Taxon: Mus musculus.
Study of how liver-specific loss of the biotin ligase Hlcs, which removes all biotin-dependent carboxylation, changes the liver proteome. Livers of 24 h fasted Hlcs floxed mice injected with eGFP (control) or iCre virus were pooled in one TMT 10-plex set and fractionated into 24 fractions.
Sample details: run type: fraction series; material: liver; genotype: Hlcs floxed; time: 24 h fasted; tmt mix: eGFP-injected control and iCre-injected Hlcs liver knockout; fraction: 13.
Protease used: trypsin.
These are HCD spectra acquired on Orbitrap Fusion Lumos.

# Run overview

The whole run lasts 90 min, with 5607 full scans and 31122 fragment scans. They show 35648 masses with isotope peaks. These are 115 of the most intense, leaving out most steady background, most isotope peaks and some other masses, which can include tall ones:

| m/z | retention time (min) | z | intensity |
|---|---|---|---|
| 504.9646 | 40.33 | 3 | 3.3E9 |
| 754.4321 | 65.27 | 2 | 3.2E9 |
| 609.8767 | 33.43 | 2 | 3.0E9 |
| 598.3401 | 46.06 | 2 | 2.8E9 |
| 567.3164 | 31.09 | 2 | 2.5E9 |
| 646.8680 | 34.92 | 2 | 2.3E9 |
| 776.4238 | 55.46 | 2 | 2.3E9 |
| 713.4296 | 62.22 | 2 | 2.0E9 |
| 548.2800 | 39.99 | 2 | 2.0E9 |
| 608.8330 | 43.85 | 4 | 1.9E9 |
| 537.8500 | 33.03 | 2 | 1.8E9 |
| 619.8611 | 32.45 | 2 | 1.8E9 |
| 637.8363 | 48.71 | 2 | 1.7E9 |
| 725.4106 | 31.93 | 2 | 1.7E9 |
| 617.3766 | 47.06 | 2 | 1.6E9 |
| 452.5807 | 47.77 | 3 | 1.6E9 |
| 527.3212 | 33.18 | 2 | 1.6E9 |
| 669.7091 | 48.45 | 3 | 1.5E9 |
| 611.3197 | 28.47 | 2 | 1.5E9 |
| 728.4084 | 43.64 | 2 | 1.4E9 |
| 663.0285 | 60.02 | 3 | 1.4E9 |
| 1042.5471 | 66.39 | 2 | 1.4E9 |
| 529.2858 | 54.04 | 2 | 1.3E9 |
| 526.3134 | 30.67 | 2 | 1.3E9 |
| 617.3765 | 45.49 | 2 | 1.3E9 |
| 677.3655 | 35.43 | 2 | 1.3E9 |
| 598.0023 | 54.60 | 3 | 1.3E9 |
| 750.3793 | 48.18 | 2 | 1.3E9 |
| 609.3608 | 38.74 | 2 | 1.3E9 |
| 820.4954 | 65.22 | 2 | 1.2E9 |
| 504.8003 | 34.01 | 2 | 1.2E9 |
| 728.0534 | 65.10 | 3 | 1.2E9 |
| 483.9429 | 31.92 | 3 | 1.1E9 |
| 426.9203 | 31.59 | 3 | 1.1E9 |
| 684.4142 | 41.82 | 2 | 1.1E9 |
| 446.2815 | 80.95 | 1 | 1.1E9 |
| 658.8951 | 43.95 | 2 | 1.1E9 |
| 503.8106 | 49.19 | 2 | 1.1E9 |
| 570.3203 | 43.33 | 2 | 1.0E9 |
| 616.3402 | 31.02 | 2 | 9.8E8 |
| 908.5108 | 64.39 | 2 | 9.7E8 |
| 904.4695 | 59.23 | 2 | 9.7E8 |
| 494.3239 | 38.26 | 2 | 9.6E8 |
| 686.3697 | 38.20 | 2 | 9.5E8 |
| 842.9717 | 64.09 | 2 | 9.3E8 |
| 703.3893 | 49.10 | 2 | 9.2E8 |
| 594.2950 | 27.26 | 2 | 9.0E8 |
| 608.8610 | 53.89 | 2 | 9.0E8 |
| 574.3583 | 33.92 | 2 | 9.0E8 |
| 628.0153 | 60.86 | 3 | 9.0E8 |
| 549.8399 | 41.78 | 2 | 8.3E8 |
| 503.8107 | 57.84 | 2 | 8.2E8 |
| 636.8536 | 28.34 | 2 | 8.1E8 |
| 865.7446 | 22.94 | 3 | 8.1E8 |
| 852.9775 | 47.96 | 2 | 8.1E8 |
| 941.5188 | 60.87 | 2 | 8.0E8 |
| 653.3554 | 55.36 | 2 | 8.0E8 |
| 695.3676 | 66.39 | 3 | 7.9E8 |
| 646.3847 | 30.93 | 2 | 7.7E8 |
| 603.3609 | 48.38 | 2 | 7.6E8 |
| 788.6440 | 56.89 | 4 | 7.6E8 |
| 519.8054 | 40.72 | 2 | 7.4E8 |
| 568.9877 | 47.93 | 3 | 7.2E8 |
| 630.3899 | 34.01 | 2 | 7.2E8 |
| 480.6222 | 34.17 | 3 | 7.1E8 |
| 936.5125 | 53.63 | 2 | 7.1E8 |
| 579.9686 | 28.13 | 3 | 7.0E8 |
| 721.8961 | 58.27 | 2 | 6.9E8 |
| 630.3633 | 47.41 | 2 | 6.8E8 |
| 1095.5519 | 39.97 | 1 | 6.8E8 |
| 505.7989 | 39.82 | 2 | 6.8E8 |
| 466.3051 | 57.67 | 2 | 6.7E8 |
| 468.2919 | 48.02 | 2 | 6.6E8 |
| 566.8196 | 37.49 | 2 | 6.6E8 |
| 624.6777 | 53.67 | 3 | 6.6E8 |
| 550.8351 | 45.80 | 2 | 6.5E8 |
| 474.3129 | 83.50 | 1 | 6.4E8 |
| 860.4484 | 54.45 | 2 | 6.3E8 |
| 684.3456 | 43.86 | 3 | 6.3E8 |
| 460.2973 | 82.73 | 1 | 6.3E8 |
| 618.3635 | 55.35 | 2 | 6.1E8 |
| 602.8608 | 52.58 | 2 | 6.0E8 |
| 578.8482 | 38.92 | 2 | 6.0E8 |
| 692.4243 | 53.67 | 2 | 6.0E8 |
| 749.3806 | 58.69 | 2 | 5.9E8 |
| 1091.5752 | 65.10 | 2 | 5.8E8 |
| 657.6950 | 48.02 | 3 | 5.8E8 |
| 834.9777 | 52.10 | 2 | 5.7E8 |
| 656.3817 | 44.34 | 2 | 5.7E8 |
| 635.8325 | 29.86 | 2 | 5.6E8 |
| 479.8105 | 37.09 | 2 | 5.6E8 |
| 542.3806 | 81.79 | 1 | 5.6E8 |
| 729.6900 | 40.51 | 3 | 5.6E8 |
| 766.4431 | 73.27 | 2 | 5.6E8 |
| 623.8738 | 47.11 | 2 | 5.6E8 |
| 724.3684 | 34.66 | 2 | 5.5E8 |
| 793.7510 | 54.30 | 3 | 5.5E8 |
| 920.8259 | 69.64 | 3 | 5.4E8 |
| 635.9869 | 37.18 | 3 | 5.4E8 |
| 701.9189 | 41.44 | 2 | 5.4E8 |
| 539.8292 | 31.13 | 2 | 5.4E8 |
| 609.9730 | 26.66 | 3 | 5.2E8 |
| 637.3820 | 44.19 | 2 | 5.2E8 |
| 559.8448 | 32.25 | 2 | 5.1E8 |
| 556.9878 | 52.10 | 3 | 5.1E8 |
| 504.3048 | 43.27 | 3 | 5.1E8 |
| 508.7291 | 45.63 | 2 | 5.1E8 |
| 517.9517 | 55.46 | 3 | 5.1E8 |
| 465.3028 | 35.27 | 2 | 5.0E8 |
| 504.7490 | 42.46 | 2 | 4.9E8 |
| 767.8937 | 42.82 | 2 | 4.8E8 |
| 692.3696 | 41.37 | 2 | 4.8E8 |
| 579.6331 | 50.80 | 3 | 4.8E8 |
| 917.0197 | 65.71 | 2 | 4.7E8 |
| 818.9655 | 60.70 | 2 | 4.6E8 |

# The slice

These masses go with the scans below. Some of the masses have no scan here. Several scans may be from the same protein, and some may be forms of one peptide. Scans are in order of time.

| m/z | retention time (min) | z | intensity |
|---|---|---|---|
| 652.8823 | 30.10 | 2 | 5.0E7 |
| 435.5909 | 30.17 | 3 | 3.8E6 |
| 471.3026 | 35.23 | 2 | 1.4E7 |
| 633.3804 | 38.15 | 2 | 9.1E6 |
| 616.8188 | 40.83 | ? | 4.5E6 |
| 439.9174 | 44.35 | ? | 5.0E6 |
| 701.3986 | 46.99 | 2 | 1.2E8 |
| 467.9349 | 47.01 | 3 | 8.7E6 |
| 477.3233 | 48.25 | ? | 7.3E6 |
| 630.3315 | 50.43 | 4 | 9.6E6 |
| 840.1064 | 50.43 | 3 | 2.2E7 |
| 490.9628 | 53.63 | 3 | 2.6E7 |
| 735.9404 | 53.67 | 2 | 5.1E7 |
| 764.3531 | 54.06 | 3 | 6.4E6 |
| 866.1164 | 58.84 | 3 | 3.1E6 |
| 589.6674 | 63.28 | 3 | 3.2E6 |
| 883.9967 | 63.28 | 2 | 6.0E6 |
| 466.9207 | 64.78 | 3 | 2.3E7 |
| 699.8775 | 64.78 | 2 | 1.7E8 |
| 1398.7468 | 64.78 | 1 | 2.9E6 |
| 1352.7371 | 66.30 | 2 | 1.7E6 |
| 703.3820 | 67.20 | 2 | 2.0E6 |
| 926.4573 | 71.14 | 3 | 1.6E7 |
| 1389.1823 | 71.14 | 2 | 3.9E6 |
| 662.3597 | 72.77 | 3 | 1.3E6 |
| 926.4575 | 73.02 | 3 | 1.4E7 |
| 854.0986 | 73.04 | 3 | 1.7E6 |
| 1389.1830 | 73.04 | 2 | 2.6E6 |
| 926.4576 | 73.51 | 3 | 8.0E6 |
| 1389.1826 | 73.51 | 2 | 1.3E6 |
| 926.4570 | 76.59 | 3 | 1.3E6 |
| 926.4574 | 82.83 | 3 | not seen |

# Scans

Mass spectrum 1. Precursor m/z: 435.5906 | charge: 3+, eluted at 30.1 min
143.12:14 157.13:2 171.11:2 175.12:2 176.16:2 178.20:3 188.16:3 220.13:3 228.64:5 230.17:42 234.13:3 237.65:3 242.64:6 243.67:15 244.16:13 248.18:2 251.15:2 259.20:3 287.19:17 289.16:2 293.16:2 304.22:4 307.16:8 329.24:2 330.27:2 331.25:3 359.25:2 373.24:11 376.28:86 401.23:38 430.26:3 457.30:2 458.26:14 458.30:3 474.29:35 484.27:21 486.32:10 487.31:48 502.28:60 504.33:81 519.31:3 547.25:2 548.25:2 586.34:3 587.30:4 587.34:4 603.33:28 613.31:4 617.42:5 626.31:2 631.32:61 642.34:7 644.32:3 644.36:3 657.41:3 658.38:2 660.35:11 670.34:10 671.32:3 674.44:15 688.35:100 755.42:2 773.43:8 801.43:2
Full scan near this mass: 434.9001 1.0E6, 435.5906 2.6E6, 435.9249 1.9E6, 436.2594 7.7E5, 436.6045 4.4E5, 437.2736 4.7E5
Suggested sequence: (tmt)-GNTEGLQK(tmt)
ID confidence: almost certain, 99%
From: Apolipoprotein A-IV (Apoa4, P06728)
Assignments:
376.28 → y1 +K(tmt)
504.33 → y2 +Q
617.42 → y3 +L
674.44 → y4 +G
287.19 → b1 +(tmt)-G
401.23 → b2 +N
502.28 → b3 +T
631.32 → b4 +E
688.35 → b5 +G
801.43 → b6 +L
359.25 → y1-NH3
486.32 → y2-H2O
487.31 → y2-NH3
244.16 → y2-NH3++
657.41 → y4-NH3
484.27 → b3-H2O
613.31 → b4-H2O
670.34 → b5-H2O
671.32 → b5-NH3
259.20 → a1
373.24 → a2
474.29 → a3
603.33 → a4
660.35 → a5
773.43 → a6
143.12 → int(GL-CO)
171.11 → int(GL)
230.17 → whole tag

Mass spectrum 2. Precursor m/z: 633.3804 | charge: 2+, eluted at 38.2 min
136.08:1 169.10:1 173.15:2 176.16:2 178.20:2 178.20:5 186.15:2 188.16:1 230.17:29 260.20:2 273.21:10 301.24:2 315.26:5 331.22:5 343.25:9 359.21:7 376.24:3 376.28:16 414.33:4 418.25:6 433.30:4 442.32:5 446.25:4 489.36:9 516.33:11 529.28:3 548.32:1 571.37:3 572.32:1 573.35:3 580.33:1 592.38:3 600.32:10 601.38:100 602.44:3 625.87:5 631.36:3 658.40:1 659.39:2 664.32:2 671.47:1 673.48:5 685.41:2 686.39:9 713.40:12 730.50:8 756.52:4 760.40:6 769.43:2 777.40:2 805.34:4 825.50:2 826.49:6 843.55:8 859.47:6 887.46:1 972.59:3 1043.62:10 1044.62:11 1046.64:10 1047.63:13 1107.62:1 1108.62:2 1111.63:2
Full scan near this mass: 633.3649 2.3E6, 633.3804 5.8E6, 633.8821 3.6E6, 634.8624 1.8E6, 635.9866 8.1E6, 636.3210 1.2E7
Suggested sequence: (tmt)-ESM(ox)AIIK(tmt)
ID confidence: highly likely, 90%
From: Ras-related GTP-binding protein C (Rragc, Q99K70)
Assignments:
376.28 → y1 +K(tmt)
489.36 → y2 +I
602.44 → y3 +I
673.48 → y4 +A
359.21 → b1 +(tmt)-E
446.25 → b2 +S
664.32 → b4 +M(ox)A
777.40 → b5 +I
756.52 → y5-CH4SO
843.55 → y6-CH4SO
529.28 → b3-CH4SO
600.32 → b4-CH4SO
713.40 → b5-CH4SO
826.49 → b6-CH4SO
331.22 → a1
418.25 → a2
601.38 → precursor-CH4SO++
230.17 → whole tag

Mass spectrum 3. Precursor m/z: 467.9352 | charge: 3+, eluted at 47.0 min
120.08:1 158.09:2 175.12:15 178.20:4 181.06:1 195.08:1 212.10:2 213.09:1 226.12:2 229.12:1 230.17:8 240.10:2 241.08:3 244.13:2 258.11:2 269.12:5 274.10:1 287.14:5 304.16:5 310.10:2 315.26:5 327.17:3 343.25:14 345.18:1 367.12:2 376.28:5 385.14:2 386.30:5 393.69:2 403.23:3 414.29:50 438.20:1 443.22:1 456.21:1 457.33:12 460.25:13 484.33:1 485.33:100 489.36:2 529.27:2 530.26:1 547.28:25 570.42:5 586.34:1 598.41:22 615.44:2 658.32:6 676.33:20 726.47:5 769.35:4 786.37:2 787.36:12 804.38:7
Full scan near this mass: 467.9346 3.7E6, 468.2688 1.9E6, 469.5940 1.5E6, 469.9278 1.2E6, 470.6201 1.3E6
Suggested sequence: (tmt)-LAAIQESGVER
ID confidence: almost certain, 99%
From: Proteasome subunit beta type-6 (Psmb6, Q60692)
Assignments:
175.12 → y1 +R
304.16 → y2 +E
403.23 → y3 +V
460.25 → y4 +G
547.28 → y5 +S
676.33 → y6 +E
804.38 → y7 +Q
343.25 → b1 +(tmt)-L
414.29 → b2 +A
485.33 → b3 +A
598.41 → b4 +I
726.47 → b5 +Q
158.09 → y1-NH3
287.14 → y2-NH3
443.22 → y4-NH3
529.27 → y5-H2O
530.26 → y5-NH3
658.32 → y6-H2O
786.37 → y7-H2O
787.36 → y7-NH3
393.69 → y7-H2O++
315.26 → a1
386.30 → a2
457.33 → a3
570.42 → a4
226.12 → int(SGV-H2O)
229.12 → int(VE)
240.10 → int(QE-H2O)
244.13 → int(SGV)
258.11 → int(QE)
274.10 → int(ESG)
230.17 → whole tag

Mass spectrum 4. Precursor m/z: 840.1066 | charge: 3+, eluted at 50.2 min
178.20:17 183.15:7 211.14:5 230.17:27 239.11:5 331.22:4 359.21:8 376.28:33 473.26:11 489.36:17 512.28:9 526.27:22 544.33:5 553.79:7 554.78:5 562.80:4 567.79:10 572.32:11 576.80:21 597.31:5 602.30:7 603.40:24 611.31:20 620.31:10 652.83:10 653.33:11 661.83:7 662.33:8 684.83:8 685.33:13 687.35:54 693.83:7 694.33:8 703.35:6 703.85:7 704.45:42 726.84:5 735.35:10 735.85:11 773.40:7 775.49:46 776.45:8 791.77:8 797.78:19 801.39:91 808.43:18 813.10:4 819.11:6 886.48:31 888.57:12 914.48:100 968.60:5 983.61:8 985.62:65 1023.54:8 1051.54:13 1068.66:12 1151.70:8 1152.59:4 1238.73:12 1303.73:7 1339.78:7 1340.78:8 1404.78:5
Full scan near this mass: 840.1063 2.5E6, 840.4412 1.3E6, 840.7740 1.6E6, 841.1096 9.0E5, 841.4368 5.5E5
Suggested sequence: (tmt)-ENVDNLHTSM(ox)M(ox)PLATNLK(tmt)
ID confidence: almost certain, 99%
From: Apolipoprotein A-IV (Apoa4, P06728)
Assignments:
376.28 → y1 +K(tmt)
489.36 → y2 +L
603.40 → y3 +N
704.45 → y4 +T
775.49 → y5 +A
888.57 → y6 +L
985.62 → y7 +P
359.21 → b1 +(tmt)-E
473.26 → b2 +N
572.32 → b3 +V
687.35 → b4 +D
801.39 → b5 +N
914.48 → b6 +L
1051.54 → b7 +H
526.27 → b7++
1152.59 → b8 +T
576.80 → b8++
620.31 → b9++ +S
693.83 → b10++ +M(ox)
968.60 → y7-NH3
1068.66 → y8-CH4SO
567.79 → b8-H2O++
611.31 → b9-H2O++
684.83 → b10-H2O++
331.22 → a1
544.33 → a3
773.40 → a5
886.48 → a6
1023.54 → a7
183.15 → int(PL-CO)
211.14 → int(PL)
239.11 → int(HT)
230.17 → whole tag
685.33 → b10-H2O++ isotope
694.33 → b10++ isotope

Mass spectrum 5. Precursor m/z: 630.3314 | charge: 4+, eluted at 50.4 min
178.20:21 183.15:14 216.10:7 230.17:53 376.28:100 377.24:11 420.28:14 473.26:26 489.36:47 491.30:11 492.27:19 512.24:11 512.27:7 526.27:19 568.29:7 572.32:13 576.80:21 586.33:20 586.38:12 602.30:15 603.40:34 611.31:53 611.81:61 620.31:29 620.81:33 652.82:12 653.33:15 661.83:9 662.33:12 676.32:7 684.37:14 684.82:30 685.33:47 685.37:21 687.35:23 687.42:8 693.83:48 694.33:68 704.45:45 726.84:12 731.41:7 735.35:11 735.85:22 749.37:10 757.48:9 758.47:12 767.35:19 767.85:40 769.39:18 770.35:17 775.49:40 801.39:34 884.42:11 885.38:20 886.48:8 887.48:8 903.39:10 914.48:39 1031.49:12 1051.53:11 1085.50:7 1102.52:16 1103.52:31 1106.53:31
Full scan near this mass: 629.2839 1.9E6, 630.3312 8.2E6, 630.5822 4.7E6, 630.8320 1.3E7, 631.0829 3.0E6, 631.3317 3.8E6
Same neutral mass as scan 4, in a different charge state and at about the same time. Shared peaks include scan 4's b8++, b9++, b10++, y1, y2, y3, y4 and y5.
Suggested sequence: (tmt)-ENVDNLHTSM(ox)M(ox)PLATNLK(tmt)
ID confidence: almost certain, 99%
From: Apolipoprotein A-IV (Apoa4, P06728)
Assignments:
376.28 → y1 +K(tmt)
489.36 → y2 +L
603.40 → y3 +N
704.45 → y4 +T
775.49 → y5 +A
473.26 → b2 +(tmt)-EN
572.32 → b3 +V
687.35 → b4 +D
801.39 → b5 +N
914.48 → b6 +L
1051.53 → b7 +H
526.27 → b7++
576.80 → b8++ +T
620.31 → b9++ +S
693.83 → b10++ +M(ox)
767.35 → b11++ +M(ox)
586.38 → y3-NH3
687.42 → y4-NH3
757.48 → y5-H2O
758.47 → y5-NH3
611.31 → b9-H2O++
684.82 → b10-H2O++
886.48 → a6
216.10 → int(TN)
230.17 → whole tag
611.81 → b9-H2O++ isotope
620.81 → b9++ isotope
685.33 → b10-H2O++ isotope
694.33 → b10++ isotope
887.48 → a6 isotope

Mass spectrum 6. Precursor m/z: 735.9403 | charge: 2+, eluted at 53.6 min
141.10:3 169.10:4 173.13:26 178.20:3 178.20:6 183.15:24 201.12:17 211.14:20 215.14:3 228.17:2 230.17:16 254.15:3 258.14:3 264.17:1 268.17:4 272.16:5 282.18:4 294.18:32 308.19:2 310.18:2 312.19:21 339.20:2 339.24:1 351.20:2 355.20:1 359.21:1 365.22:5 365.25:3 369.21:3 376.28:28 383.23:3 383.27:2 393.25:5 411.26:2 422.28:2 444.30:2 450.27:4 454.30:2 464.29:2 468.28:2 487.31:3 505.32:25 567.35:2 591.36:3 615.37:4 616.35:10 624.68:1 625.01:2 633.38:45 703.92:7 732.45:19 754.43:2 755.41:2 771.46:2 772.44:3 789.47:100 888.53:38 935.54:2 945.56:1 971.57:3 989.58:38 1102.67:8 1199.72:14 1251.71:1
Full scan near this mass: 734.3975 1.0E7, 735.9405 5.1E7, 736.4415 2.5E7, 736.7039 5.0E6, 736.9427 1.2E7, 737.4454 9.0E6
Suggested sequence: SLAPLTVGVQEK(tmt)
ID confidence: almost certain, 99%
From: Apolipoprotein A-IV (Apoa4, P06728)
Assignments:
376.28 → y1 +K(tmt)
505.32 → y2 +E
633.38 → y3 +Q
732.45 → y4 +V
789.47 → y5 +G
888.53 → y6 +V
989.58 → y7 +T
1102.67 → y8 +L
1199.72 → y9 +P
201.12 → b2 +SL
272.16 → b3 +A
369.21 → b4 +P
487.31 → y2-H2O
615.37 → y3-H2O
616.35 → y3-NH3
771.46 → y5-H2O
772.44 → y5-NH3
971.57 → y7-H2O
591.36 → y9-H2O++
254.15 → b3-H2O
351.20 → b4-H2O
464.29 → b5-H2O
173.13 → a2
141.10 → int(AP-CO)
169.10 → int(AP)
183.15 → int(PL-CO)
211.14 → int(PL)
215.14 → int(LT)
258.14 → int(TVG)
282.18 → int(LAP)
294.18 → int(PLT-H2O)
312.19 → int(PLT)
383.23 → int(APLT)
411.26 → int(PLTV)
468.28 → int(PLTVG)
567.35 → int(PLTVGV)
230.17 → whole tag

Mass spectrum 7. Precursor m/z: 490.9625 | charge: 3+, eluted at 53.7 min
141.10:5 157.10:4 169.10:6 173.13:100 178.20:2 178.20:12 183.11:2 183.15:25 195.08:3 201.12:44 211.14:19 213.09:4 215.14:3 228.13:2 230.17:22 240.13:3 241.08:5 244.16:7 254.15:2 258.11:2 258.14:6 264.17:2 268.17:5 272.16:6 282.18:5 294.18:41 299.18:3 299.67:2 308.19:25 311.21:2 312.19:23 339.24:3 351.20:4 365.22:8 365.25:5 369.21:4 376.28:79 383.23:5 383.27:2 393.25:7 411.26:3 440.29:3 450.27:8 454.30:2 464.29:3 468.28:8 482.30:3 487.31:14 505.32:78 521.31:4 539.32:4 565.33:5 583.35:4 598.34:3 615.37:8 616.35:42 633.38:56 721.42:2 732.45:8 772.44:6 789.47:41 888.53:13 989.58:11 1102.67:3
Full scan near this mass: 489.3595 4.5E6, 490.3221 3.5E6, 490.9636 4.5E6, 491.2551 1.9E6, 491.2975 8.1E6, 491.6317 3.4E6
Same neutral mass as scan 6, in a different charge state and at about the same time. Shared peaks include scan 6's y1, y2, y3, y4, y5, y6, y7 and y8.
Suggested sequence: SLAPLTVGVQEK(tmt)
ID confidence: almost certain, 99%
From: Apolipoprotein A-IV (Apoa4, P06728)
Assignments:
376.28 → y1 +K(tmt)
505.32 → y2 +E
633.38 → y3 +Q
732.45 → y4 +V
789.47 → y5 +G
888.53 → y6 +V
989.58 → y7 +T
1102.67 → y8 +L
201.12 → b2 +SL
272.16 → b3 +A
369.21 → b4 +P
482.30 → b5 +L
583.35 → b6 +T
487.31 → y2-H2O
244.16 → y2-H2O++
615.37 → y3-H2O
616.35 → y3-NH3
308.19 → y3-H2O++
772.44 → y5-NH3
183.11 → b2-H2O
254.15 → b3-H2O
351.20 → b4-H2O
464.29 → b5-H2O
565.33 → b6-H2O
721.42 → b8-H2O
173.13 → a2
454.30 → a5
141.10 → int(AP-CO)
157.10 → int(VG)
169.10 → int(AP)
183.15 → int(PL-CO)
211.14 → int(PL)
215.14 → int(LT)
228.13 → int(VQ)
240.13 → int(TVG-H2O)
258.11 → int(QE)
258.14 → int(TVG)
282.18 → int(LAP)
294.18 → int(PLT-H2O)
312.19 → int(PLT)
383.23 → int(APLT)
411.26 → int(PLTV)
468.28 → int(PLTVG)
230.17 → whole tag

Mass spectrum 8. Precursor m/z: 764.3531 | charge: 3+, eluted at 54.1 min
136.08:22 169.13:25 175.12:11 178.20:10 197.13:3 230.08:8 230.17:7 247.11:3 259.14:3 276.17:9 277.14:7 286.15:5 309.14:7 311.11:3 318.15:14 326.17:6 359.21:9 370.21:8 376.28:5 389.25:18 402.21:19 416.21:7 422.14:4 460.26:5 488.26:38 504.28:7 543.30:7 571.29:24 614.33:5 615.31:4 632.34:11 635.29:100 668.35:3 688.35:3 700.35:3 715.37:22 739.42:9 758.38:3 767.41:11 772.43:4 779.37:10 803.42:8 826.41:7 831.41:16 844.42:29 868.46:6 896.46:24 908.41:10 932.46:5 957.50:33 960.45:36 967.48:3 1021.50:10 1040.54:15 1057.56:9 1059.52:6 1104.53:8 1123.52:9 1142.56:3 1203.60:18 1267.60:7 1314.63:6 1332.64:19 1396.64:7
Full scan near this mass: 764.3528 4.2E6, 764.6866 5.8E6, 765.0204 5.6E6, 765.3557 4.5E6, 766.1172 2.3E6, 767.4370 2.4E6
Suggested sequence: (tmt)-EEM(ox)PVEYM(diox)LEMQDITR
ID confidence: about even, 50%
Runners-up: (tmt)-EEM(ox)PVEYMLEM(diox)QDITR - about even, 40%
The site of the modification is ambiguous.
From: Beta-hexosaminidase subunit alpha (Hexa, P29416)
Assignments for the leading candidate:
175.12 → y1 +R
276.17 → y2 +T
389.25 → y3 +I
504.28 → y4 +D
632.34 → y5 +Q
359.21 → b1 +(tmt)-E
488.26 → b2 +E
635.29 → b3 +M(ox)
831.41 → b5 +PV
960.45 → b6 +E
1123.52 → b7 +Y
259.14 → y2-NH3
614.33 → y5-H2O
615.31 → y5-NH3
571.29 → b3-CH4SO
668.35 → b4-CH4SO
767.41 → b5-CH4SO
896.46 → b6-CH4SO
1059.52 → b7-CH4SO
460.26 → a2
803.42 → a5
932.46 → a6
326.17 → int(PVE)
136.08 → imm. Y
230.17 → whole tag

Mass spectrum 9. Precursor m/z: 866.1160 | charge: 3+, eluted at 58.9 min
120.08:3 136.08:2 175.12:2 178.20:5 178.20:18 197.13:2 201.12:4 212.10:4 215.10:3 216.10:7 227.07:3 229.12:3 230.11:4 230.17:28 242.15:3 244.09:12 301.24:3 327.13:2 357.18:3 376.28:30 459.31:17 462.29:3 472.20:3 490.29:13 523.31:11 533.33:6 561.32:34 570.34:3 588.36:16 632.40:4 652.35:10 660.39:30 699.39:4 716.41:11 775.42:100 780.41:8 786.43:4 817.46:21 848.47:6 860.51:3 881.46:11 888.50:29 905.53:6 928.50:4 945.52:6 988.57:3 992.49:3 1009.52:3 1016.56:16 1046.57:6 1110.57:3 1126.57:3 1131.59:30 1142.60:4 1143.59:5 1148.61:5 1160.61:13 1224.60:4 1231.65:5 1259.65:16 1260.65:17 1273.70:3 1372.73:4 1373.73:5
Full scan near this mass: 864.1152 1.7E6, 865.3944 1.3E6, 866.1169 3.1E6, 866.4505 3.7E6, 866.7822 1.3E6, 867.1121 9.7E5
Suggested sequence: (tmt)-PYAVDLQDQINTQTQEM(ox)K(tmt)
ID confidence: almost certain, 99%
From: Apolipoprotein A-IV (Apoa4, P06728)
Assignments:
376.28 → y1 +K(tmt)
523.31 → y2 +M(ox)
652.35 → y3 +E
780.41 → y4 +Q
881.46 → y5 +T
1009.52 → y6 +Q
1110.57 → y7 +T
1224.60 → y8 +N
490.29 → b2 +(tmt)-PY
561.32 → b3 +A
660.39 → b4 +V
775.42 → b5 +D
888.50 → b6 +L
1016.56 → b7 +Q
1131.59 → b8 +D
1259.65 → b9 +Q
1372.73 → b10 +I
459.31 → y2-CH4SO
588.36 → y3-CH4SO
716.41 → y4-CH4SO
817.46 → y5-CH4SO
945.52 → y6-CH4SO
992.49 → y6-NH3
1046.57 → y7-CH4SO
1160.61 → y8-CH4SO
1273.70 → y9-CH4SO
1126.57 → y17-H2O++
462.29 → a2
533.33 → a3
632.40 → a4
860.51 → a6
988.57 → a7
1231.65 → a9
201.12 → int(DL-CO)
212.10 → int(TQ-H2O)
215.10 → int(VD)
216.10 → int(NT)
229.12 → int(DL)
230.11 → int(TQ)
242.15 → int(LQ)
244.09 → int(QD)
357.18 → int(DLQ)
472.20 → int(DLQD)
136.08 → imm. Y
230.17 → whole tag
1260.65 → b9 isotope
1373.73 → b10 isotope

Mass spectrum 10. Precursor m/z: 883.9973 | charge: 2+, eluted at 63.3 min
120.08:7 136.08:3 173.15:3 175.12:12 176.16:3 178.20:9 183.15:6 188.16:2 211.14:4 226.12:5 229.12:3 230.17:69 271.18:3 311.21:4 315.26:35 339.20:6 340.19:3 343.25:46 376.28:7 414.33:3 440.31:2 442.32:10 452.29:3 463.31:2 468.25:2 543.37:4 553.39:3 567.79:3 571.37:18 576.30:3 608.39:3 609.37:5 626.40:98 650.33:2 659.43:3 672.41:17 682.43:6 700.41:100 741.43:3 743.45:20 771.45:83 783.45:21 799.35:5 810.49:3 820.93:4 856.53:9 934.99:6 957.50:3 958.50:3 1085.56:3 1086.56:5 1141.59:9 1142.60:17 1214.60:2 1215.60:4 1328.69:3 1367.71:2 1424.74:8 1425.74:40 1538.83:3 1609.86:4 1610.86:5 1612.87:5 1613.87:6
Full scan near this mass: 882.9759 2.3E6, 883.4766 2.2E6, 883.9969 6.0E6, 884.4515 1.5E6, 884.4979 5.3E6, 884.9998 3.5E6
Suggested sequence: (tmt)-LPLEQSEDPAGLIR
ID confidence: almost certain, 99%
From: Peptide-N(4)-(N-acetyl-beta-glucosaminyl)asparagine amidase (Ngly1, Q9JI78)
Assignments:
175.12 → y1 +R
626.40 → y6
741.43 → y7 +D
957.50 → y9 +SE
1085.56 → y10 +Q
1214.60 → y11 +E
1424.74 → y13 +PL
343.25 → b1 +(tmt)-L
440.31 → b2 +P
553.39 → b3 +L
682.43 → b4 +E
810.49 → b5 +Q
1141.59 → b8 +SED
271.18 → y2-NH3
609.37 → y6-NH3
315.26 → a1
226.12 → int(PAG)
339.20 → int(PAGL)
340.19 → int(PLE)
452.29 → int(PAGLI)
468.25 → int(PLEQ)
230.17 → whole tag
958.50 → y9 isotope
1086.56 → y10 isotope

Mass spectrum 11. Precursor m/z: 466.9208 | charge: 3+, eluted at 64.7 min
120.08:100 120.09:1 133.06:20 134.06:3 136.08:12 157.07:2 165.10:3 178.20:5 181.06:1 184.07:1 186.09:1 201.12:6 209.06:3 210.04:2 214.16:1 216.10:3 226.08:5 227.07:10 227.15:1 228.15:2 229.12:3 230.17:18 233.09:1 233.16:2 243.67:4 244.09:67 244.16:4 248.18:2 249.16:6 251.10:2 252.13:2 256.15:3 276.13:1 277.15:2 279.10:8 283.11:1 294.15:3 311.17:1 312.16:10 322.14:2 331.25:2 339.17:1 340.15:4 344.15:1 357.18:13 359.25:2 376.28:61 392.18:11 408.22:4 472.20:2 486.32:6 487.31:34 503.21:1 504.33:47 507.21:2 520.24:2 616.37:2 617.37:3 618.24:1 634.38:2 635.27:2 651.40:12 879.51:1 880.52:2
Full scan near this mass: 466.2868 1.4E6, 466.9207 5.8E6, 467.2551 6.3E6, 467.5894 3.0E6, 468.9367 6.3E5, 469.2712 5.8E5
Suggested sequence: DQIYDIFQK(tmt)
ID confidence: almost certain, 99%
From: Eukaryotic initiation factor 4A-I (Eif4a1, P60843)
Assignments:
376.28 → y1 +K(tmt)
504.33 → y2 +Q
651.40 → y3 +F
879.51 → y5 +DI
244.09 → b2 +DQ
357.18 → b3 +I
520.24 → b4 +Y
635.27 → b5 +D
359.25 → y1-NH3
486.32 → y2-H2O
487.31 → y2-NH3
244.16 → y2-NH3++
634.38 → y3-NH3
226.08 → b2-H2O
227.07 → b2-NH3
339.17 → b3-H2O
340.15 → b3-NH3
503.21 → b4-NH3
618.24 → b5-NH3
216.10 → a2
201.12 → int(DI-CO)
229.12 → int(DI)
249.16 → int(IY-CO)
251.10 → int(YD-CO)
276.13 → int(FQ)
277.15 → int(IY)
279.10 → int(YD)
392.18 → int(IYD)
120.08 → imm. F
136.08 → imm. Y
230.17 → whole tag

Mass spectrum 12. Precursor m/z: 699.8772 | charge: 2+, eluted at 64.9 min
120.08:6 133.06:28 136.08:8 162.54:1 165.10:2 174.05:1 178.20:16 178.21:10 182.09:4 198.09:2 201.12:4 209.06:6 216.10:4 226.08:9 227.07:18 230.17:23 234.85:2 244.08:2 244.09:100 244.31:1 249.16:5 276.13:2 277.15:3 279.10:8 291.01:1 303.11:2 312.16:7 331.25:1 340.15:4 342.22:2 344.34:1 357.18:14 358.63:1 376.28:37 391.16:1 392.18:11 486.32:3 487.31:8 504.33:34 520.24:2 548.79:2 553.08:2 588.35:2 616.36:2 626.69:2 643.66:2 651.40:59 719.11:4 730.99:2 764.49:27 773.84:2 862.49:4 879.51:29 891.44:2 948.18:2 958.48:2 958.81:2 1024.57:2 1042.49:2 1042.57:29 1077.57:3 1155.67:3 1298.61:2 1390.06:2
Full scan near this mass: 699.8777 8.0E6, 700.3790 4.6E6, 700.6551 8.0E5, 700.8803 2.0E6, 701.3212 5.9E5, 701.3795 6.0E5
Same neutral mass as scan 11, in a different charge state and at about the same time. Recurring here: scan 11's b2, b3, b4, y1, y2, y3 and y5.
Suggested sequence: DQIYDIFQK(tmt)
ID confidence: almost certain, 99%
From: Eukaryotic initiation factor 4A-I (Eif4a1, P60843)
Assignments:
376.28 → y1 +K(tmt)
504.33 → y2 +Q
651.40 → y3 +F
764.49 → y4 +I
879.51 → y5 +D
1042.57 → y6 +Y
1155.67 → y7 +I
244.09 → b2 +DQ
357.18 → b3 +I
520.24 → b4 +Y
486.32 → y2-H2O
487.31 → y2-NH3
862.49 → y5-NH3
1024.57 → y6-H2O
226.08 → b2-H2O
227.07 → b2-NH3
340.15 → b3-NH3
216.10 → a2
249.16 → int(IY-CO)
276.13 → int(FQ)
277.15 → int(IY)
279.10 → int(YD)
392.18 → int(IYD)
120.08 → imm. F
136.08 → imm. Y
230.17 → whole tag

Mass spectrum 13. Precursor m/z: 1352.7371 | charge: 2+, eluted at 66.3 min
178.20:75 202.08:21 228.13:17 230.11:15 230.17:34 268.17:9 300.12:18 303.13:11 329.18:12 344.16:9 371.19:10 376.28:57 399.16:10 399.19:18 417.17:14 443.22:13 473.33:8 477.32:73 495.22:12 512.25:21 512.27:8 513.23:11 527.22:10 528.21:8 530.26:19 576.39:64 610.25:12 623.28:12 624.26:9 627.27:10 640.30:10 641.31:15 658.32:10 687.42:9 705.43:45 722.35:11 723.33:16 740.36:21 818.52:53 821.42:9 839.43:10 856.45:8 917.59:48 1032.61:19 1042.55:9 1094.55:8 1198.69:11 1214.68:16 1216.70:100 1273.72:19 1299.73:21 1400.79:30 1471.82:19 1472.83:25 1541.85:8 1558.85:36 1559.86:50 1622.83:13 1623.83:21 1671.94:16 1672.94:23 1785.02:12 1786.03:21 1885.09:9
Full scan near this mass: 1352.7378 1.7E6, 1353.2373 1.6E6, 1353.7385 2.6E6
Suggested sequence: LNSNTQVVLLSATM(ox)PSDVLEVTK(tmt)
ID confidence: almost certain, 99%
From: Eukaryotic initiation factor 4A-I (Eif4a1, P60843)
Assignments:
376.28 → y1 +K(tmt)
477.32 → y2 +T
576.39 → y3 +V
705.43 → y4 +E
818.52 → y5 +L
917.59 → y6 +V
1032.61 → y7 +D
1216.70 → y9 +PS
228.13 → b2 +LN
530.26 → b5 +SNT
658.32 → b6 +Q
856.45 → b8 +VV
687.42 → y4-H2O
1198.69 → y9-H2O
1299.73 → y10-CH4SO
1400.79 → y11-CH4SO
1471.82 → y12-CH4SO
1558.85 → y13-CH4SO
1671.94 → y14-CH4SO
1785.02 → y15-CH4SO
512.25 → b5-H2O
513.23 → b5-NH3
640.30 → b6-H2O
740.36 → b7-NH3
839.43 → b8-NH3
202.08 → int(NS)
230.11 → int(TQ)
300.12 → int(PSD)
303.13 → int(SNT)
329.18 → int(TQV)
344.16 → int(NTQ)
399.19 → int(PSDV)
417.17 → int(NSNT)
443.22 → int(NTQV)
512.27 → int(PSDVL)
641.31 → int(PSDVLE)
230.17 → whole tag
1472.83 → y12-CH4SO isotope
1559.86 → y13-CH4SO isotope
1672.94 → y14-CH4SO isotope
1786.03 → y15-CH4SO isotope

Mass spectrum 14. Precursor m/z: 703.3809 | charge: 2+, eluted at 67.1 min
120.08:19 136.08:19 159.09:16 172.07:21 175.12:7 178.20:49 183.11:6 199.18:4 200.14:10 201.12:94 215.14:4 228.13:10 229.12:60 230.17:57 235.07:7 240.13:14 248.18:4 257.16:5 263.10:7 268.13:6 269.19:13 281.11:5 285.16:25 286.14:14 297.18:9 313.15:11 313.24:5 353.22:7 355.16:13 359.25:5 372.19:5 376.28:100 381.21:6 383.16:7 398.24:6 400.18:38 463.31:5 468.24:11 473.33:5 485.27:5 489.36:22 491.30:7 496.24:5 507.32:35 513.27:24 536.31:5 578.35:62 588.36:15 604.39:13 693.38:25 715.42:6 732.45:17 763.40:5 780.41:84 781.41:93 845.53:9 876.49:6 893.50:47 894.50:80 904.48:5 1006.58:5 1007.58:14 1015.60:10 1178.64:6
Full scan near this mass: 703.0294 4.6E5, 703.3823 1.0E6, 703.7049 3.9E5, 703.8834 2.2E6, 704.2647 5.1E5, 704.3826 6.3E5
Suggested sequence: DIGNIISDAMK(tmt)
ID confidence: almost certain, 99%
From: 60 kDa heat shock protein, mitochondrial (Hspd1, P63038)
Assignments:
376.28 → y1 +K(tmt)
507.32 → y2 +M
578.35 → y3 +A
693.38 → y4 +D
780.41 → y5 +S
893.50 → y6 +I
1006.58 → y7 +I
229.12 → b2 +DI
286.14 → b3 +G
400.18 → b4 +N
513.27 → b5 +I
359.25 → y1-NH3
268.13 → b3-H2O
383.16 → b4-NH3
496.24 → b5-NH3
201.12 → a2
372.19 → a4
485.27 → a5
172.07 → int(GN)
200.14 → int(NI-CO)
228.13 → int(NI)
285.16 → int(IGN)
398.24 → int(IGNI)
230.17 → whole tag

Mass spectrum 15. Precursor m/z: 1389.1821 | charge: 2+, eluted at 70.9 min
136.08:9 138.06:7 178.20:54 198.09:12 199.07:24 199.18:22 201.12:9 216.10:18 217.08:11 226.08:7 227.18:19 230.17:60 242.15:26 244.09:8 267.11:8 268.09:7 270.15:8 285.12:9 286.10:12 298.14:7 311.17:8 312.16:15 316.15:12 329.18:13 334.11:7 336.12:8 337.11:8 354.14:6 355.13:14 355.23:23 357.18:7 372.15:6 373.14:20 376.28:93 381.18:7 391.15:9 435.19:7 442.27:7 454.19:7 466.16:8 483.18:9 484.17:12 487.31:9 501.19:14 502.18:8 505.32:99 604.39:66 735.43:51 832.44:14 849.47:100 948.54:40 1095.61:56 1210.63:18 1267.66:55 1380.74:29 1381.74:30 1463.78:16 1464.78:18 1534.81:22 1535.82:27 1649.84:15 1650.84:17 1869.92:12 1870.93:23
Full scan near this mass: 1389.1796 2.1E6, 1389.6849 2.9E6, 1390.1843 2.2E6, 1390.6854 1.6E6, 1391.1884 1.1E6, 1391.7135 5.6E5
Suggested sequence: ILQSSSEVGYDAM(ox)LGDFVNMVEK(tmt)
ID confidence: almost certain, 99%
From: 60 kDa heat shock protein, mitochondrial (Hspd1, P63038)
Assignments:
376.28 → y1 +K(tmt)
505.32 → y2 +E
604.39 → y3 +V
735.43 → y4 +M
849.47 → y5 +N
948.54 → y6 +V
1095.61 → y7 +F
1210.63 → y8 +D
1267.66 → y9 +G
1380.74 → y10 +L
227.18 → b2 +IL
355.23 → b3 +Q
442.27 → b4 +S
487.31 → y2-H2O
832.44 → y5-NH3
1463.78 → y11-CH4SO
1534.81 → y12-CH4SO
1649.84 → y13-CH4SO
1869.92 → y15-CH4SO
199.18 → a2
198.09 → int(QS-H2O)
199.07 → int(SE-H2O)
216.10 → int(QS)
217.08 → int(SE)
242.15 → int(LQ)
298.14 → int(SEV-H2O)
311.17 → int(LQS-H2O)
316.15 → int(SEV)
329.18 → int(LQS)
334.11 → int(DAM(ox))
336.12 → int(GYD)
391.15 → int(SSSE)
435.19 → int(VGYD)
136.08 → imm. Y
230.17 → whole tag
1381.74 → y10 isotope
1464.78 → y11-CH4SO isotope
1535.82 → y12-CH4SO isotope
1650.84 → y13-CH4SO isotope
1870.93 → y15-CH4SO isotope

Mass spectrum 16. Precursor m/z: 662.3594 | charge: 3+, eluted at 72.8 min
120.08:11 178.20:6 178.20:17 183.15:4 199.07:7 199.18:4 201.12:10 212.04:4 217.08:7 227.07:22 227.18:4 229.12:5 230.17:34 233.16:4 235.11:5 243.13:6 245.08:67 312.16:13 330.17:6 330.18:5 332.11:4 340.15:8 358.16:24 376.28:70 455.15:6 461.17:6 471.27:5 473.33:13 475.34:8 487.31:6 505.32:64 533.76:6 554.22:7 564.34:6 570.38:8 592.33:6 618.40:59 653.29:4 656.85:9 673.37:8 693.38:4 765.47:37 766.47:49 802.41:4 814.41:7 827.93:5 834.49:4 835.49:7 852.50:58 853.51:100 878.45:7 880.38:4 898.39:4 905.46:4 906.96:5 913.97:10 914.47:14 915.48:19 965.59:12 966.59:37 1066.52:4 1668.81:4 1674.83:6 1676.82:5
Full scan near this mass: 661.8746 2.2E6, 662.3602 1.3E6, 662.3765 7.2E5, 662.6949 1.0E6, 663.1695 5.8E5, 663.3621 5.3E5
Suggested sequence: (tmt)-TLNDELEIIEGMK(tmt) plus a sodium ion in place of a proton (+21.982 Da), site not determined
ID confidence: about even, 40%
Runners-up: something else - about even, 60%
From: 60 kDa heat shock protein, mitochondrial (Hspd1, P63038), if the peptide is right
Assignments:
376.28 → y1 +K(tmt)
564.34 → y3 +GM
693.38 → y4 +E
592.33 → y8++
656.85 → y9++ +E
827.93 → y12++ +LND
673.37 → b4
802.41 → b5 +E
1066.52 → b7 +LE(na)
230.17 → whole tag

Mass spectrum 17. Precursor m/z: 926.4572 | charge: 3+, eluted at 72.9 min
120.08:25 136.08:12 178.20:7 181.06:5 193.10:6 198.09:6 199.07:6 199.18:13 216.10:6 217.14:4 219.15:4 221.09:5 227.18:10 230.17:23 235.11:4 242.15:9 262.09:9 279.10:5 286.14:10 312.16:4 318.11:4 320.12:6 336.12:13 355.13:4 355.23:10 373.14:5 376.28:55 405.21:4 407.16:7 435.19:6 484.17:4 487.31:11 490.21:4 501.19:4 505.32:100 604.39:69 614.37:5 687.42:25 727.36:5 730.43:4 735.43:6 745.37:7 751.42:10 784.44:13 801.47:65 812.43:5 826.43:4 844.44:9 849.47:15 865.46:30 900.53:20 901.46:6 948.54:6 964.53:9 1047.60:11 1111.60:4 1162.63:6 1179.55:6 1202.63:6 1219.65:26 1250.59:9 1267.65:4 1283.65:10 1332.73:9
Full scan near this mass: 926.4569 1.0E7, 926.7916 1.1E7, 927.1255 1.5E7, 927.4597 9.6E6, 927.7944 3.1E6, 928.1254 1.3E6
The same neutral mass as scan 15, at another charge, but 2 min later. A modification may sit on another residue here, which would move the fragments between the two sites. Recurring here: scan 15's b2, b3, y1, y2 and y3.
Suggested sequence: ILQSSSEVGYDAMLGDFVNM(ox)VEK(tmt)
ID confidence: about even, 60%
Runners-up: ILQSSSEVGYDAM(ox)LGDFVNMVEK(tmt) - about even, 40%
The site of the modification is ambiguous.
From: 60 kDa heat shock protein, mitochondrial (Hspd1, P63038)
Assignments for the leading candidate:
376.28 → y1 +K(tmt)
505.32 → y2 +E
604.39 → y3 +V
751.42 → y4 +M(ox)
865.46 → y5 +N
964.53 → y6 +V
1111.60 → y7 +F
1283.65 → y9 +GD
227.18 → b2 +IL
355.23 → b3 +Q
745.37 → b7
844.44 → b8 +V
901.46 → b9 +G
1179.55 → b11 +YD
1250.59 → b12 +A
487.31 → y2-H2O
687.42 → y4-CH4SO
801.47 → y5-CH4SO
900.53 → y6-CH4SO
1047.60 → y7-CH4SO
1162.63 → y8-CH4SO
1219.65 → y9-CH4SO
1332.73 → y10-CH4SO
727.36 → b7-H2O
826.43 → b8-H2O
199.18 → a2
193.10 → int(GY-CO)
198.09 → int(QS-H2O)
216.10 → int(QS)
221.09 → int(GY)
242.15 → int(LQ)
262.09 → int(NM(ox))
279.10 → int(YD)
286.14 → int(EVG)
318.11 → int(DAM)
320.12 → int(GDF)
336.12 → int(GYD)
407.16 → int(GYDA)
435.19 → int(VGYD)
120.08 → imm. F
136.08 → imm. Y
230.17 → whole tag

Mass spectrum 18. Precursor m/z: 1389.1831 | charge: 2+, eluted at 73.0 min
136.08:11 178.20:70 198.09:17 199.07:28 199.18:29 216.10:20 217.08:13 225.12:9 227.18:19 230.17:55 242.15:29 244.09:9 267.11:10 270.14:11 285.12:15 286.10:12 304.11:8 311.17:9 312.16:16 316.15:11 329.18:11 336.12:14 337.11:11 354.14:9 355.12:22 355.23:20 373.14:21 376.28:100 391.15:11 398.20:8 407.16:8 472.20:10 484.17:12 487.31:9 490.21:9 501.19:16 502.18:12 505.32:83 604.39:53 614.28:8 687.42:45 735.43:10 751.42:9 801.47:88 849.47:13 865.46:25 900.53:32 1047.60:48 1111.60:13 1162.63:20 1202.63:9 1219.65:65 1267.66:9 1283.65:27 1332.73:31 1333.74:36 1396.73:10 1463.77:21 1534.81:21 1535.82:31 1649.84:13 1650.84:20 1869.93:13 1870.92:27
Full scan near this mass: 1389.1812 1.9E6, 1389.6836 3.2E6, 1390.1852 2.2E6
The same precursor as scan 15, but 2 min later. A modification may sit on another residue here, which would move the fragments between the two sites. The peaks in common include scan 15's b2, b3, y1, y2 and y3.
Suggested sequence: ILQSSSEVGYDAMLGDFVNM(ox)VEK(tmt)
ID confidence: highly likely, 90%
From: 60 kDa heat shock protein, mitochondrial (Hspd1, P63038)
Assignments:
376.28 → y1 +K(tmt)
505.32 → y2 +E
604.39 → y3 +V
751.42 → y4 +M(ox)
865.46 → y5 +N
1111.60 → y7 +FV
1283.65 → y9 +GD
1396.73 → y10 +L
227.18 → b2 +IL
355.23 → b3 +Q
487.31 → y2-H2O
687.42 → y4-CH4SO
801.47 → y5-CH4SO
900.53 → y6-CH4SO
1047.60 → y7-CH4SO
1162.63 → y8-CH4SO
1219.65 → y9-CH4SO
1332.73 → y10-CH4SO
1463.77 → y11-CH4SO
1534.81 → y12-CH4SO
1649.84 → y13-CH4SO
1869.93 → y15-CH4SO
199.18 → a2
286.10 → int(SSE-H2O)
304.11 → int(SSE)
311.17 → int(LQS-H2O)
316.15 → int(SEV)
329.18 → int(LQS)
336.12 → int(GYD)
391.15 → int(SSSE)
407.16 → int(GYDA)
136.08 → imm. Y
230.17 → whole tag
1333.74 → y10-CH4SO isotope
1535.82 → y12-CH4SO isotope
1650.84 → y13-CH4SO isotope
1870.92 → y15-CH4SO isotope

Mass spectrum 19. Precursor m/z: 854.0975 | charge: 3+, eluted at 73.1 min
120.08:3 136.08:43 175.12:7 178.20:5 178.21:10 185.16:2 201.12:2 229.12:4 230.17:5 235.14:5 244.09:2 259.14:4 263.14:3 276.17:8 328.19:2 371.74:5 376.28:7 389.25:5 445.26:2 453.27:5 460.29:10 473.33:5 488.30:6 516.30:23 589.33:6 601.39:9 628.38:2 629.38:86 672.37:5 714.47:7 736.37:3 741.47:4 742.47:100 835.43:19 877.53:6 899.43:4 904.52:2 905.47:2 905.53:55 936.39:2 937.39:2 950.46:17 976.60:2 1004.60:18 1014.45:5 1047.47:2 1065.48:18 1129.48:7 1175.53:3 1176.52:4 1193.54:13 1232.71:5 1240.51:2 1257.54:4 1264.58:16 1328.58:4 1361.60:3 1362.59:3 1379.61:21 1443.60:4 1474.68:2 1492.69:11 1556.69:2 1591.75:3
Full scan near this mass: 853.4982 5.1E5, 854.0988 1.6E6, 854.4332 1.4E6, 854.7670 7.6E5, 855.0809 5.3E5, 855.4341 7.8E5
Suggested sequence: (tmt)-GTGALIYVIDAQDDYM(ox)EALTR
ID confidence: almost certain, 99%
From: Ras-related GTP-binding protein C (Rragc, Q99K70)
Assignments:
175.12 → y1 +R
276.17 → y2 +T
389.25 → y3 +L
460.29 → y4 +A
589.33 → y5 +E
736.37 → y6 +M(ox)
899.43 → y7 +Y
1014.45 → y8 +D
1129.48 → y9 +D
1257.54 → y10 +Q
1328.58 → y11 +A
1443.60 → y12 +D
1556.69 → y13 +I
445.26 → b3 +(tmt)-GTG
516.30 → b4 +A
629.38 → b5 +L
742.47 → b6 +I
905.53 → b7 +Y
1004.60 → b8 +V
1232.71 → b10 +ID
259.14 → y2-NH3
672.37 → y6-CH4SO
835.43 → y7-CH4SO
950.46 → y8-CH4SO
1065.48 → y9-CH4SO
1193.54 → y10-CH4SO
1240.51 → y10-NH3
1264.58 → y11-CH4SO
1379.61 → y12-CH4SO
1492.69 → y13-CH4SO
1591.75 → y14-CH4SO
488.30 → a4
601.39 → a5
714.47 → a6
877.53 → a7
976.60 → a8
201.12 → int(ID-CO)
229.12 → int(ID)
235.14 → int(YV-CO)
244.09 → int(QD)
263.14 → int(YV)
328.19 → int(VID)
136.08 → imm. Y
230.17 → whole tag

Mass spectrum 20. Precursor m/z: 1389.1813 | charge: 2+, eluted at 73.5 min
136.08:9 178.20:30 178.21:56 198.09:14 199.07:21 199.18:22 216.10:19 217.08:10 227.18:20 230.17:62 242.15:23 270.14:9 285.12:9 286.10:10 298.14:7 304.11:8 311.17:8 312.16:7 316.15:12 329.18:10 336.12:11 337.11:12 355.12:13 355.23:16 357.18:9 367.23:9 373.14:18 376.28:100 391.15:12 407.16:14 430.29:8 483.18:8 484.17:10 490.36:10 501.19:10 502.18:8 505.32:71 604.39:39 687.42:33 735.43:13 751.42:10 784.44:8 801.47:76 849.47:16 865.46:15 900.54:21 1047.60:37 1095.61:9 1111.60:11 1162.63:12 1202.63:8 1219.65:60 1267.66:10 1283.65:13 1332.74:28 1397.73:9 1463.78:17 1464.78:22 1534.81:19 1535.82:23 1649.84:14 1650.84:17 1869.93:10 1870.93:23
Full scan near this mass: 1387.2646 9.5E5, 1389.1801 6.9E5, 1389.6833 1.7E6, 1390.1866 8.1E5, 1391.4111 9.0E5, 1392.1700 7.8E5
The same precursor as scan 15, but 3 min later. The peaks in common include scan 15's b3, y1, y2, y3, y4, y5, y7 and y9.
Suggested sequence: ILQSSSEVGYDAM(ox)LGDFVNMVEK(tmt)
ID confidence: about even, 55%
Runners-up: ILQSSSEVGYDAMLGDFVNM(ox)VEK(tmt) - less likely, 35%
The site of the modification is ambiguous.
From: 60 kDa heat shock protein, mitochondrial (Hspd1, P63038)
Assignments for the leading candidate:
376.28 → y1 +K(tmt)
505.32 → y2 +E
604.39 → y3 +V
735.43 → y4 +M
849.47 → y5 +N
1095.61 → y7 +FV
1267.66 → y9 +GD
227.18 → b2 +IL
355.23 → b3 +Q
1463.78 → y11-CH4SO
1534.81 → y12-CH4SO
1649.84 → y13-CH4SO
1869.93 → y15-CH4SO
199.18 → a2
286.10 → int(SSE-H2O)
298.14 → int(SEV-H2O)
304.11 → int(SSE)
311.17 → int(LQS-H2O)
316.15 → int(SEV)
329.18 → int(LQS)
336.12 → int(GYD)
391.15 → int(SSSE)
407.16 → int(GYDA)
136.08 → imm. Y
230.17 → whole tag
1464.78 → y11-CH4SO isotope
1535.82 → y12-CH4SO isotope
1650.84 → y13-CH4SO isotope
1870.93 → y15-CH4SO isotope

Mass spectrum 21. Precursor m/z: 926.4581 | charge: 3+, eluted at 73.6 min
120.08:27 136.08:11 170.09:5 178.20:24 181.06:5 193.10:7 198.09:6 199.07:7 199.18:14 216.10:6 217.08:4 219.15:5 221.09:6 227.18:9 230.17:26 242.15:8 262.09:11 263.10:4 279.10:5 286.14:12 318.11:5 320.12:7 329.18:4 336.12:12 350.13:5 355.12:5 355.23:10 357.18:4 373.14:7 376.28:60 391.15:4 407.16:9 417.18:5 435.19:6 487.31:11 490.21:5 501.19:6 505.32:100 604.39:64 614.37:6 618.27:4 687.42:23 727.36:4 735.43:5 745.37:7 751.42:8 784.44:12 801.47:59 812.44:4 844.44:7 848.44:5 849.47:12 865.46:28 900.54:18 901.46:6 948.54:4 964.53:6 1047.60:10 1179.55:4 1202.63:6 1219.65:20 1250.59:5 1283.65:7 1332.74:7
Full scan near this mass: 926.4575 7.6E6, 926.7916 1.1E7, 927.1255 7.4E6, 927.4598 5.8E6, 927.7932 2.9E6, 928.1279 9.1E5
The same neutral mass as scan 18, at another charge. Recurring here: scan 18's b2, b3, y1, y2, y3, y4, y5 and y9.
Suggested sequence: ILQSSSEVGYDAMLGDFVNM(ox)VEK(tmt)
ID confidence: almost certain, 98%
From: 60 kDa heat shock protein, mitochondrial (Hspd1, P63038)
Assignments:
376.28 → y1 +K(tmt)
505.32 → y2 +E
604.39 → y3 +V
751.42 → y4 +M(ox)
865.46 → y5 +N
964.53 → y6 +V
1283.65 → y9 +GDF
227.18 → b2 +IL
355.23 → b3 +Q
745.37 → b7
844.44 → b8 +V
901.46 → b9 +G
1179.55 → b11 +YD
1250.59 → b12 +A
487.31 → y2-H2O
687.42 → y4-CH4SO
801.47 → y5-CH4SO
848.44 → y5-NH3
900.54 → y6-CH4SO
1047.60 → y7-CH4SO
1219.65 → y9-CH4SO
1332.74 → y10-CH4SO
727.36 → b7-H2O
199.18 → a2
193.10 → int(GY-CO)
198.09 → int(QS-H2O)
199.07 → int(SE-H2O)
216.10 → int(QS)
217.08 → int(SE)
221.09 → int(GY)
242.15 → int(LQ)
262.09 → int(NM(ox))
263.10 → int(DF)
279.10 → int(YD)
286.14 → int(EVG)
318.11 → int(DAM)
320.12 → int(GDF)
329.18 → int(LQS)
336.12 → int(GYD)
350.13 → int(YDA)
391.15 → int(SSSE)
407.16 → int(GYDA)
417.18 → int(MLGD)
435.19 → int(VGYD)
120.08 → imm. F
136.08 → imm. Y
230.17 → whole tag

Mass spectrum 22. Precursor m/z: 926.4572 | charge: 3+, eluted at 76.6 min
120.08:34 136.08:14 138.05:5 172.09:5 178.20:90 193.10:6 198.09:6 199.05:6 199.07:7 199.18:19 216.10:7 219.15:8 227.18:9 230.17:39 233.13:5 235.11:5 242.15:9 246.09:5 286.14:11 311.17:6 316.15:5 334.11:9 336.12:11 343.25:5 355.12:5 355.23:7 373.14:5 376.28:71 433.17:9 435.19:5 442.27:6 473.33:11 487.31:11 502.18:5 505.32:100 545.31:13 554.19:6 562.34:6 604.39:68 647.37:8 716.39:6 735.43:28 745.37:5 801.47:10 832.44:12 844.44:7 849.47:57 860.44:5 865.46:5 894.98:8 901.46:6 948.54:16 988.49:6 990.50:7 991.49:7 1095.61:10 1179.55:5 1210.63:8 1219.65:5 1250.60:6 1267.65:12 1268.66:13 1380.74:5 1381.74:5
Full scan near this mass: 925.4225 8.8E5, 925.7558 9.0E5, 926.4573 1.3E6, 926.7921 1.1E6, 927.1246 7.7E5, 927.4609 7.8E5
Same neutral mass as scan 15, in a different charge state, but 6 min later. The peaks in common include scan 15's y3, y4, y5, y6, y7, y8, y9 and y10.
Suggested sequence: ILQSSSEVGYDAM(ox)LGDFVNMVEK(tmt)
ID confidence: almost certain, 99%
From: 60 kDa heat shock protein, mitochondrial (Hspd1, P63038)
Assignments:
376.28 → y1 +K(tmt)
505.32 → y2 +E
604.39 → y3 +V
735.43 → y4 +M
849.47 → y5 +N
948.54 → y6 +V
1095.61 → y7 +F
1210.63 → y8 +D
1267.65 → y9 +G
1380.74 → y10 +L
227.18 → b2 +IL
355.23 → b3 +Q
442.27 → b4 +S
745.37 → b7 +SSE
844.44 → b8 +V
901.46 → b9 +G
1179.55 → b11 +YD
1250.60 → b12 +A
487.31 → y2-H2O
832.44 → y5-NH3
199.18 → a2
198.09 → int(QS-H2O)
216.10 → int(QS)
242.15 → int(LQ)
246.09 → int(NM)
286.14 → int(EVG)
316.15 → int(SEV)
334.11 → int(DAM(ox))
336.12 → int(GYD)
433.17 → int(M(ox)LGD)
435.19 → int(VGYD)
120.08 → imm. F
136.08 → imm. Y
230.17 → whole tag
1268.66 → y9 isotope
1381.74 → y10 isotope

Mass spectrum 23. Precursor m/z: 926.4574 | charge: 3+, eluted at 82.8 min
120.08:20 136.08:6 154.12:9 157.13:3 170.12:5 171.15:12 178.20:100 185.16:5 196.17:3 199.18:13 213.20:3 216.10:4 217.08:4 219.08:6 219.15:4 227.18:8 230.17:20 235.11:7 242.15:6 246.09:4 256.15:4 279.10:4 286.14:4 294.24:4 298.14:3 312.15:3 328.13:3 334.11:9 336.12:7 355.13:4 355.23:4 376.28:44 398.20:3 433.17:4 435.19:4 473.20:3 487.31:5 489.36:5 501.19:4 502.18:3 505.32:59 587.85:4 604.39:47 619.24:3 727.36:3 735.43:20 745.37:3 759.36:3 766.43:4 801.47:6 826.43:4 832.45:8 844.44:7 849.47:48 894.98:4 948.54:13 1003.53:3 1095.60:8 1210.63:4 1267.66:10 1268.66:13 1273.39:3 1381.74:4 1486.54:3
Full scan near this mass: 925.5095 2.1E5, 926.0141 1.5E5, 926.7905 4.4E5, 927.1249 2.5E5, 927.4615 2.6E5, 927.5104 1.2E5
Same precursor as scan 22, but 6 min later. The peaks in common include scan 22's y2, y3, y4, y5, y6, y7, y8 and y9.
Suggested sequence: ILQSSSEVGYDAM(ox)LGDFVNMVEK(tmt)
ID confidence: almost certain, 99%
From: 60 kDa heat shock protein, mitochondrial (Hspd1, P63038)
Assignments:
376.28 → y1 +K(tmt)
505.32 → y2 +E
604.39 → y3 +V
735.43 → y4 +M
849.47 → y5 +N
948.54 → y6 +V
1095.60 → y7 +F
1210.63 → y8 +D
1267.66 → y9 +G
227.18 → b2 +IL
355.23 → b3 +Q
745.37 → b7
844.44 → b8 +V
487.31 → y2-H2O
832.45 → y5-NH3
727.36 → b7-H2O
826.43 → b8-H2O
199.18 → a2
216.10 → int(QS)
217.08 → int(SE)
219.08 → int(AM(ox))
242.15 → int(LQ)
246.09 → int(NM)
279.10 → int(YD)
286.14 → int(EVG)
334.11 → int(DAM(ox))
336.12 → int(GYD)
433.17 → int(M(ox)LGD)
435.19 → int(VGYD)
120.08 → imm. F
136.08 → imm. Y
230.17 → whole tag
1268.66 → y9 isotope

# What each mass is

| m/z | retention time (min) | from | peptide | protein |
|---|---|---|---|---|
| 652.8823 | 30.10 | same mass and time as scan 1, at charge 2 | (tmt)-GNTEGLQK(tmt) | Apoa4 |
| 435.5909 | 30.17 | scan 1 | (tmt)-GNTEGLQK(tmt) | Apoa4 |
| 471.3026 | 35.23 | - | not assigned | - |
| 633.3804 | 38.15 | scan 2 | (tmt)-ESM(ox)AIIK(tmt) | Rragc |
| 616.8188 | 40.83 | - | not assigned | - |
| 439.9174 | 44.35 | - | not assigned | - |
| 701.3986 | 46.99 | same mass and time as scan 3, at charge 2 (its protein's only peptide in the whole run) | (tmt)-LAAIQESGVER | Psmb6 (rests on one peptide) |
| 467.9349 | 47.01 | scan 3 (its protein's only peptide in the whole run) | (tmt)-LAAIQESGVER | Psmb6 (rests on one peptide) |
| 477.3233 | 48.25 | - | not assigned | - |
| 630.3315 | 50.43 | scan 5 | (tmt)-ENVDNLHTSM(ox)M(ox)PLATNLK(tmt) | Apoa4 |
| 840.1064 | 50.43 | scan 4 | (tmt)-ENVDNLHTSM(ox)M(ox)PLATNLK(tmt) | Apoa4 |
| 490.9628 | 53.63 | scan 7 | SLAPLTVGVQEK(tmt) | Apoa4 |
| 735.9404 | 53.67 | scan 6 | SLAPLTVGVQEK(tmt) | Apoa4 |
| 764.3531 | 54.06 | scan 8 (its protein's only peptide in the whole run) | (tmt)-EEM(ox)PVEYM(diox)LEMQDITR (site uncertain) | Hexa (rests on one peptide) |
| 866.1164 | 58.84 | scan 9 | (tmt)-PYAVDLQDQINTQTQEM(ox)K(tmt) | Apoa4 |
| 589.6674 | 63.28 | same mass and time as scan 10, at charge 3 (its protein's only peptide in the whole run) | (tmt)-LPLEQSEDPAGLIR | Ngly1 (rests on one peptide) |
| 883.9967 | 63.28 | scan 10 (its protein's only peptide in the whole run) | (tmt)-LPLEQSEDPAGLIR | Ngly1 (rests on one peptide) |
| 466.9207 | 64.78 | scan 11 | DQIYDIFQK(tmt) | Eif4a1 |
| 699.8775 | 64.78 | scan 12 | DQIYDIFQK(tmt) | Eif4a1 |
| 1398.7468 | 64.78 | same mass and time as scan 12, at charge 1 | DQIYDIFQK(tmt) | Eif4a1 |
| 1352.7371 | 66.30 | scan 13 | LNSNTQVVLLSATM(ox)PSDVLEVTK(tmt) | Eif4a1 |
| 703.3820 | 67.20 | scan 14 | DIGNIISDAMK(tmt) | Hspd1 |
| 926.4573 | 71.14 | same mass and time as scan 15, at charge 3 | ILQSSSEVGYDAM(ox)LGDFVNMVEK(tmt) | Hspd1 |
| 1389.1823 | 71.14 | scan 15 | ILQSSSEVGYDAM(ox)LGDFVNMVEK(tmt) | Hspd1 |
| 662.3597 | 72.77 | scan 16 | (tmt)-TLNDELEIIEGMK(tmt) plus a sodium ion in place of a proton (+21.982 Da), site not determined (only a guess) | Hspd1, if the peptide is right |
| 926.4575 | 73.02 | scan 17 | ILQSSSEVGYDAMLGDFVNM(ox)VEK(tmt) (site uncertain) | Hspd1 |
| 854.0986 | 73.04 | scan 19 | (tmt)-GTGALIYVIDAQDDYM(ox)EALTR | Rragc |
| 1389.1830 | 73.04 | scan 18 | ILQSSSEVGYDAMLGDFVNM(ox)VEK(tmt) | Hspd1 |
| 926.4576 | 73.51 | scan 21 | ILQSSSEVGYDAMLGDFVNM(ox)VEK(tmt) | Hspd1 |
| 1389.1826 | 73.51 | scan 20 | ILQSSSEVGYDAM(ox)LGDFVNMVEK(tmt) (site uncertain) | Hspd1 |
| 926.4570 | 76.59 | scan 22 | ILQSSSEVGYDAM(ox)LGDFVNMVEK(tmt) | Hspd1 |
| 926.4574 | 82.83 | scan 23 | ILQSSSEVGYDAM(ox)LGDFVNMVEK(tmt) | Hspd1 |

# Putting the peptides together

- Scans 1, 4, 5, 6, 7 and 9: 4 peptides of Apolipoprotein A-IV (Apoa4, P06728). These scans cover residues 137-154, 170-187, 222-233 and 280-287 of its 395 residues.
- Scans 2 and 19: 2 peptides of Ras-related GTP-binding protein C (Rragc, Q99K70). These scans cover residues 135-155 and 312-318 of its 398 residues.
- Scans 11, 12 and 13: 2 peptides of Eukaryotic initiation factor 4A-I (Eif4a1, P60843). These scans cover residues 194-225 of its 406 residues.
- Scans 14, 15, 17, 18, 20, 21, 22 and 23: 2 peptides of 60 kDa heat shock protein, mitochondrial (Hspd1, P63038). These scans cover residues 181-191 and 494-516 of its 573 residues. Scan 16 may belong here too.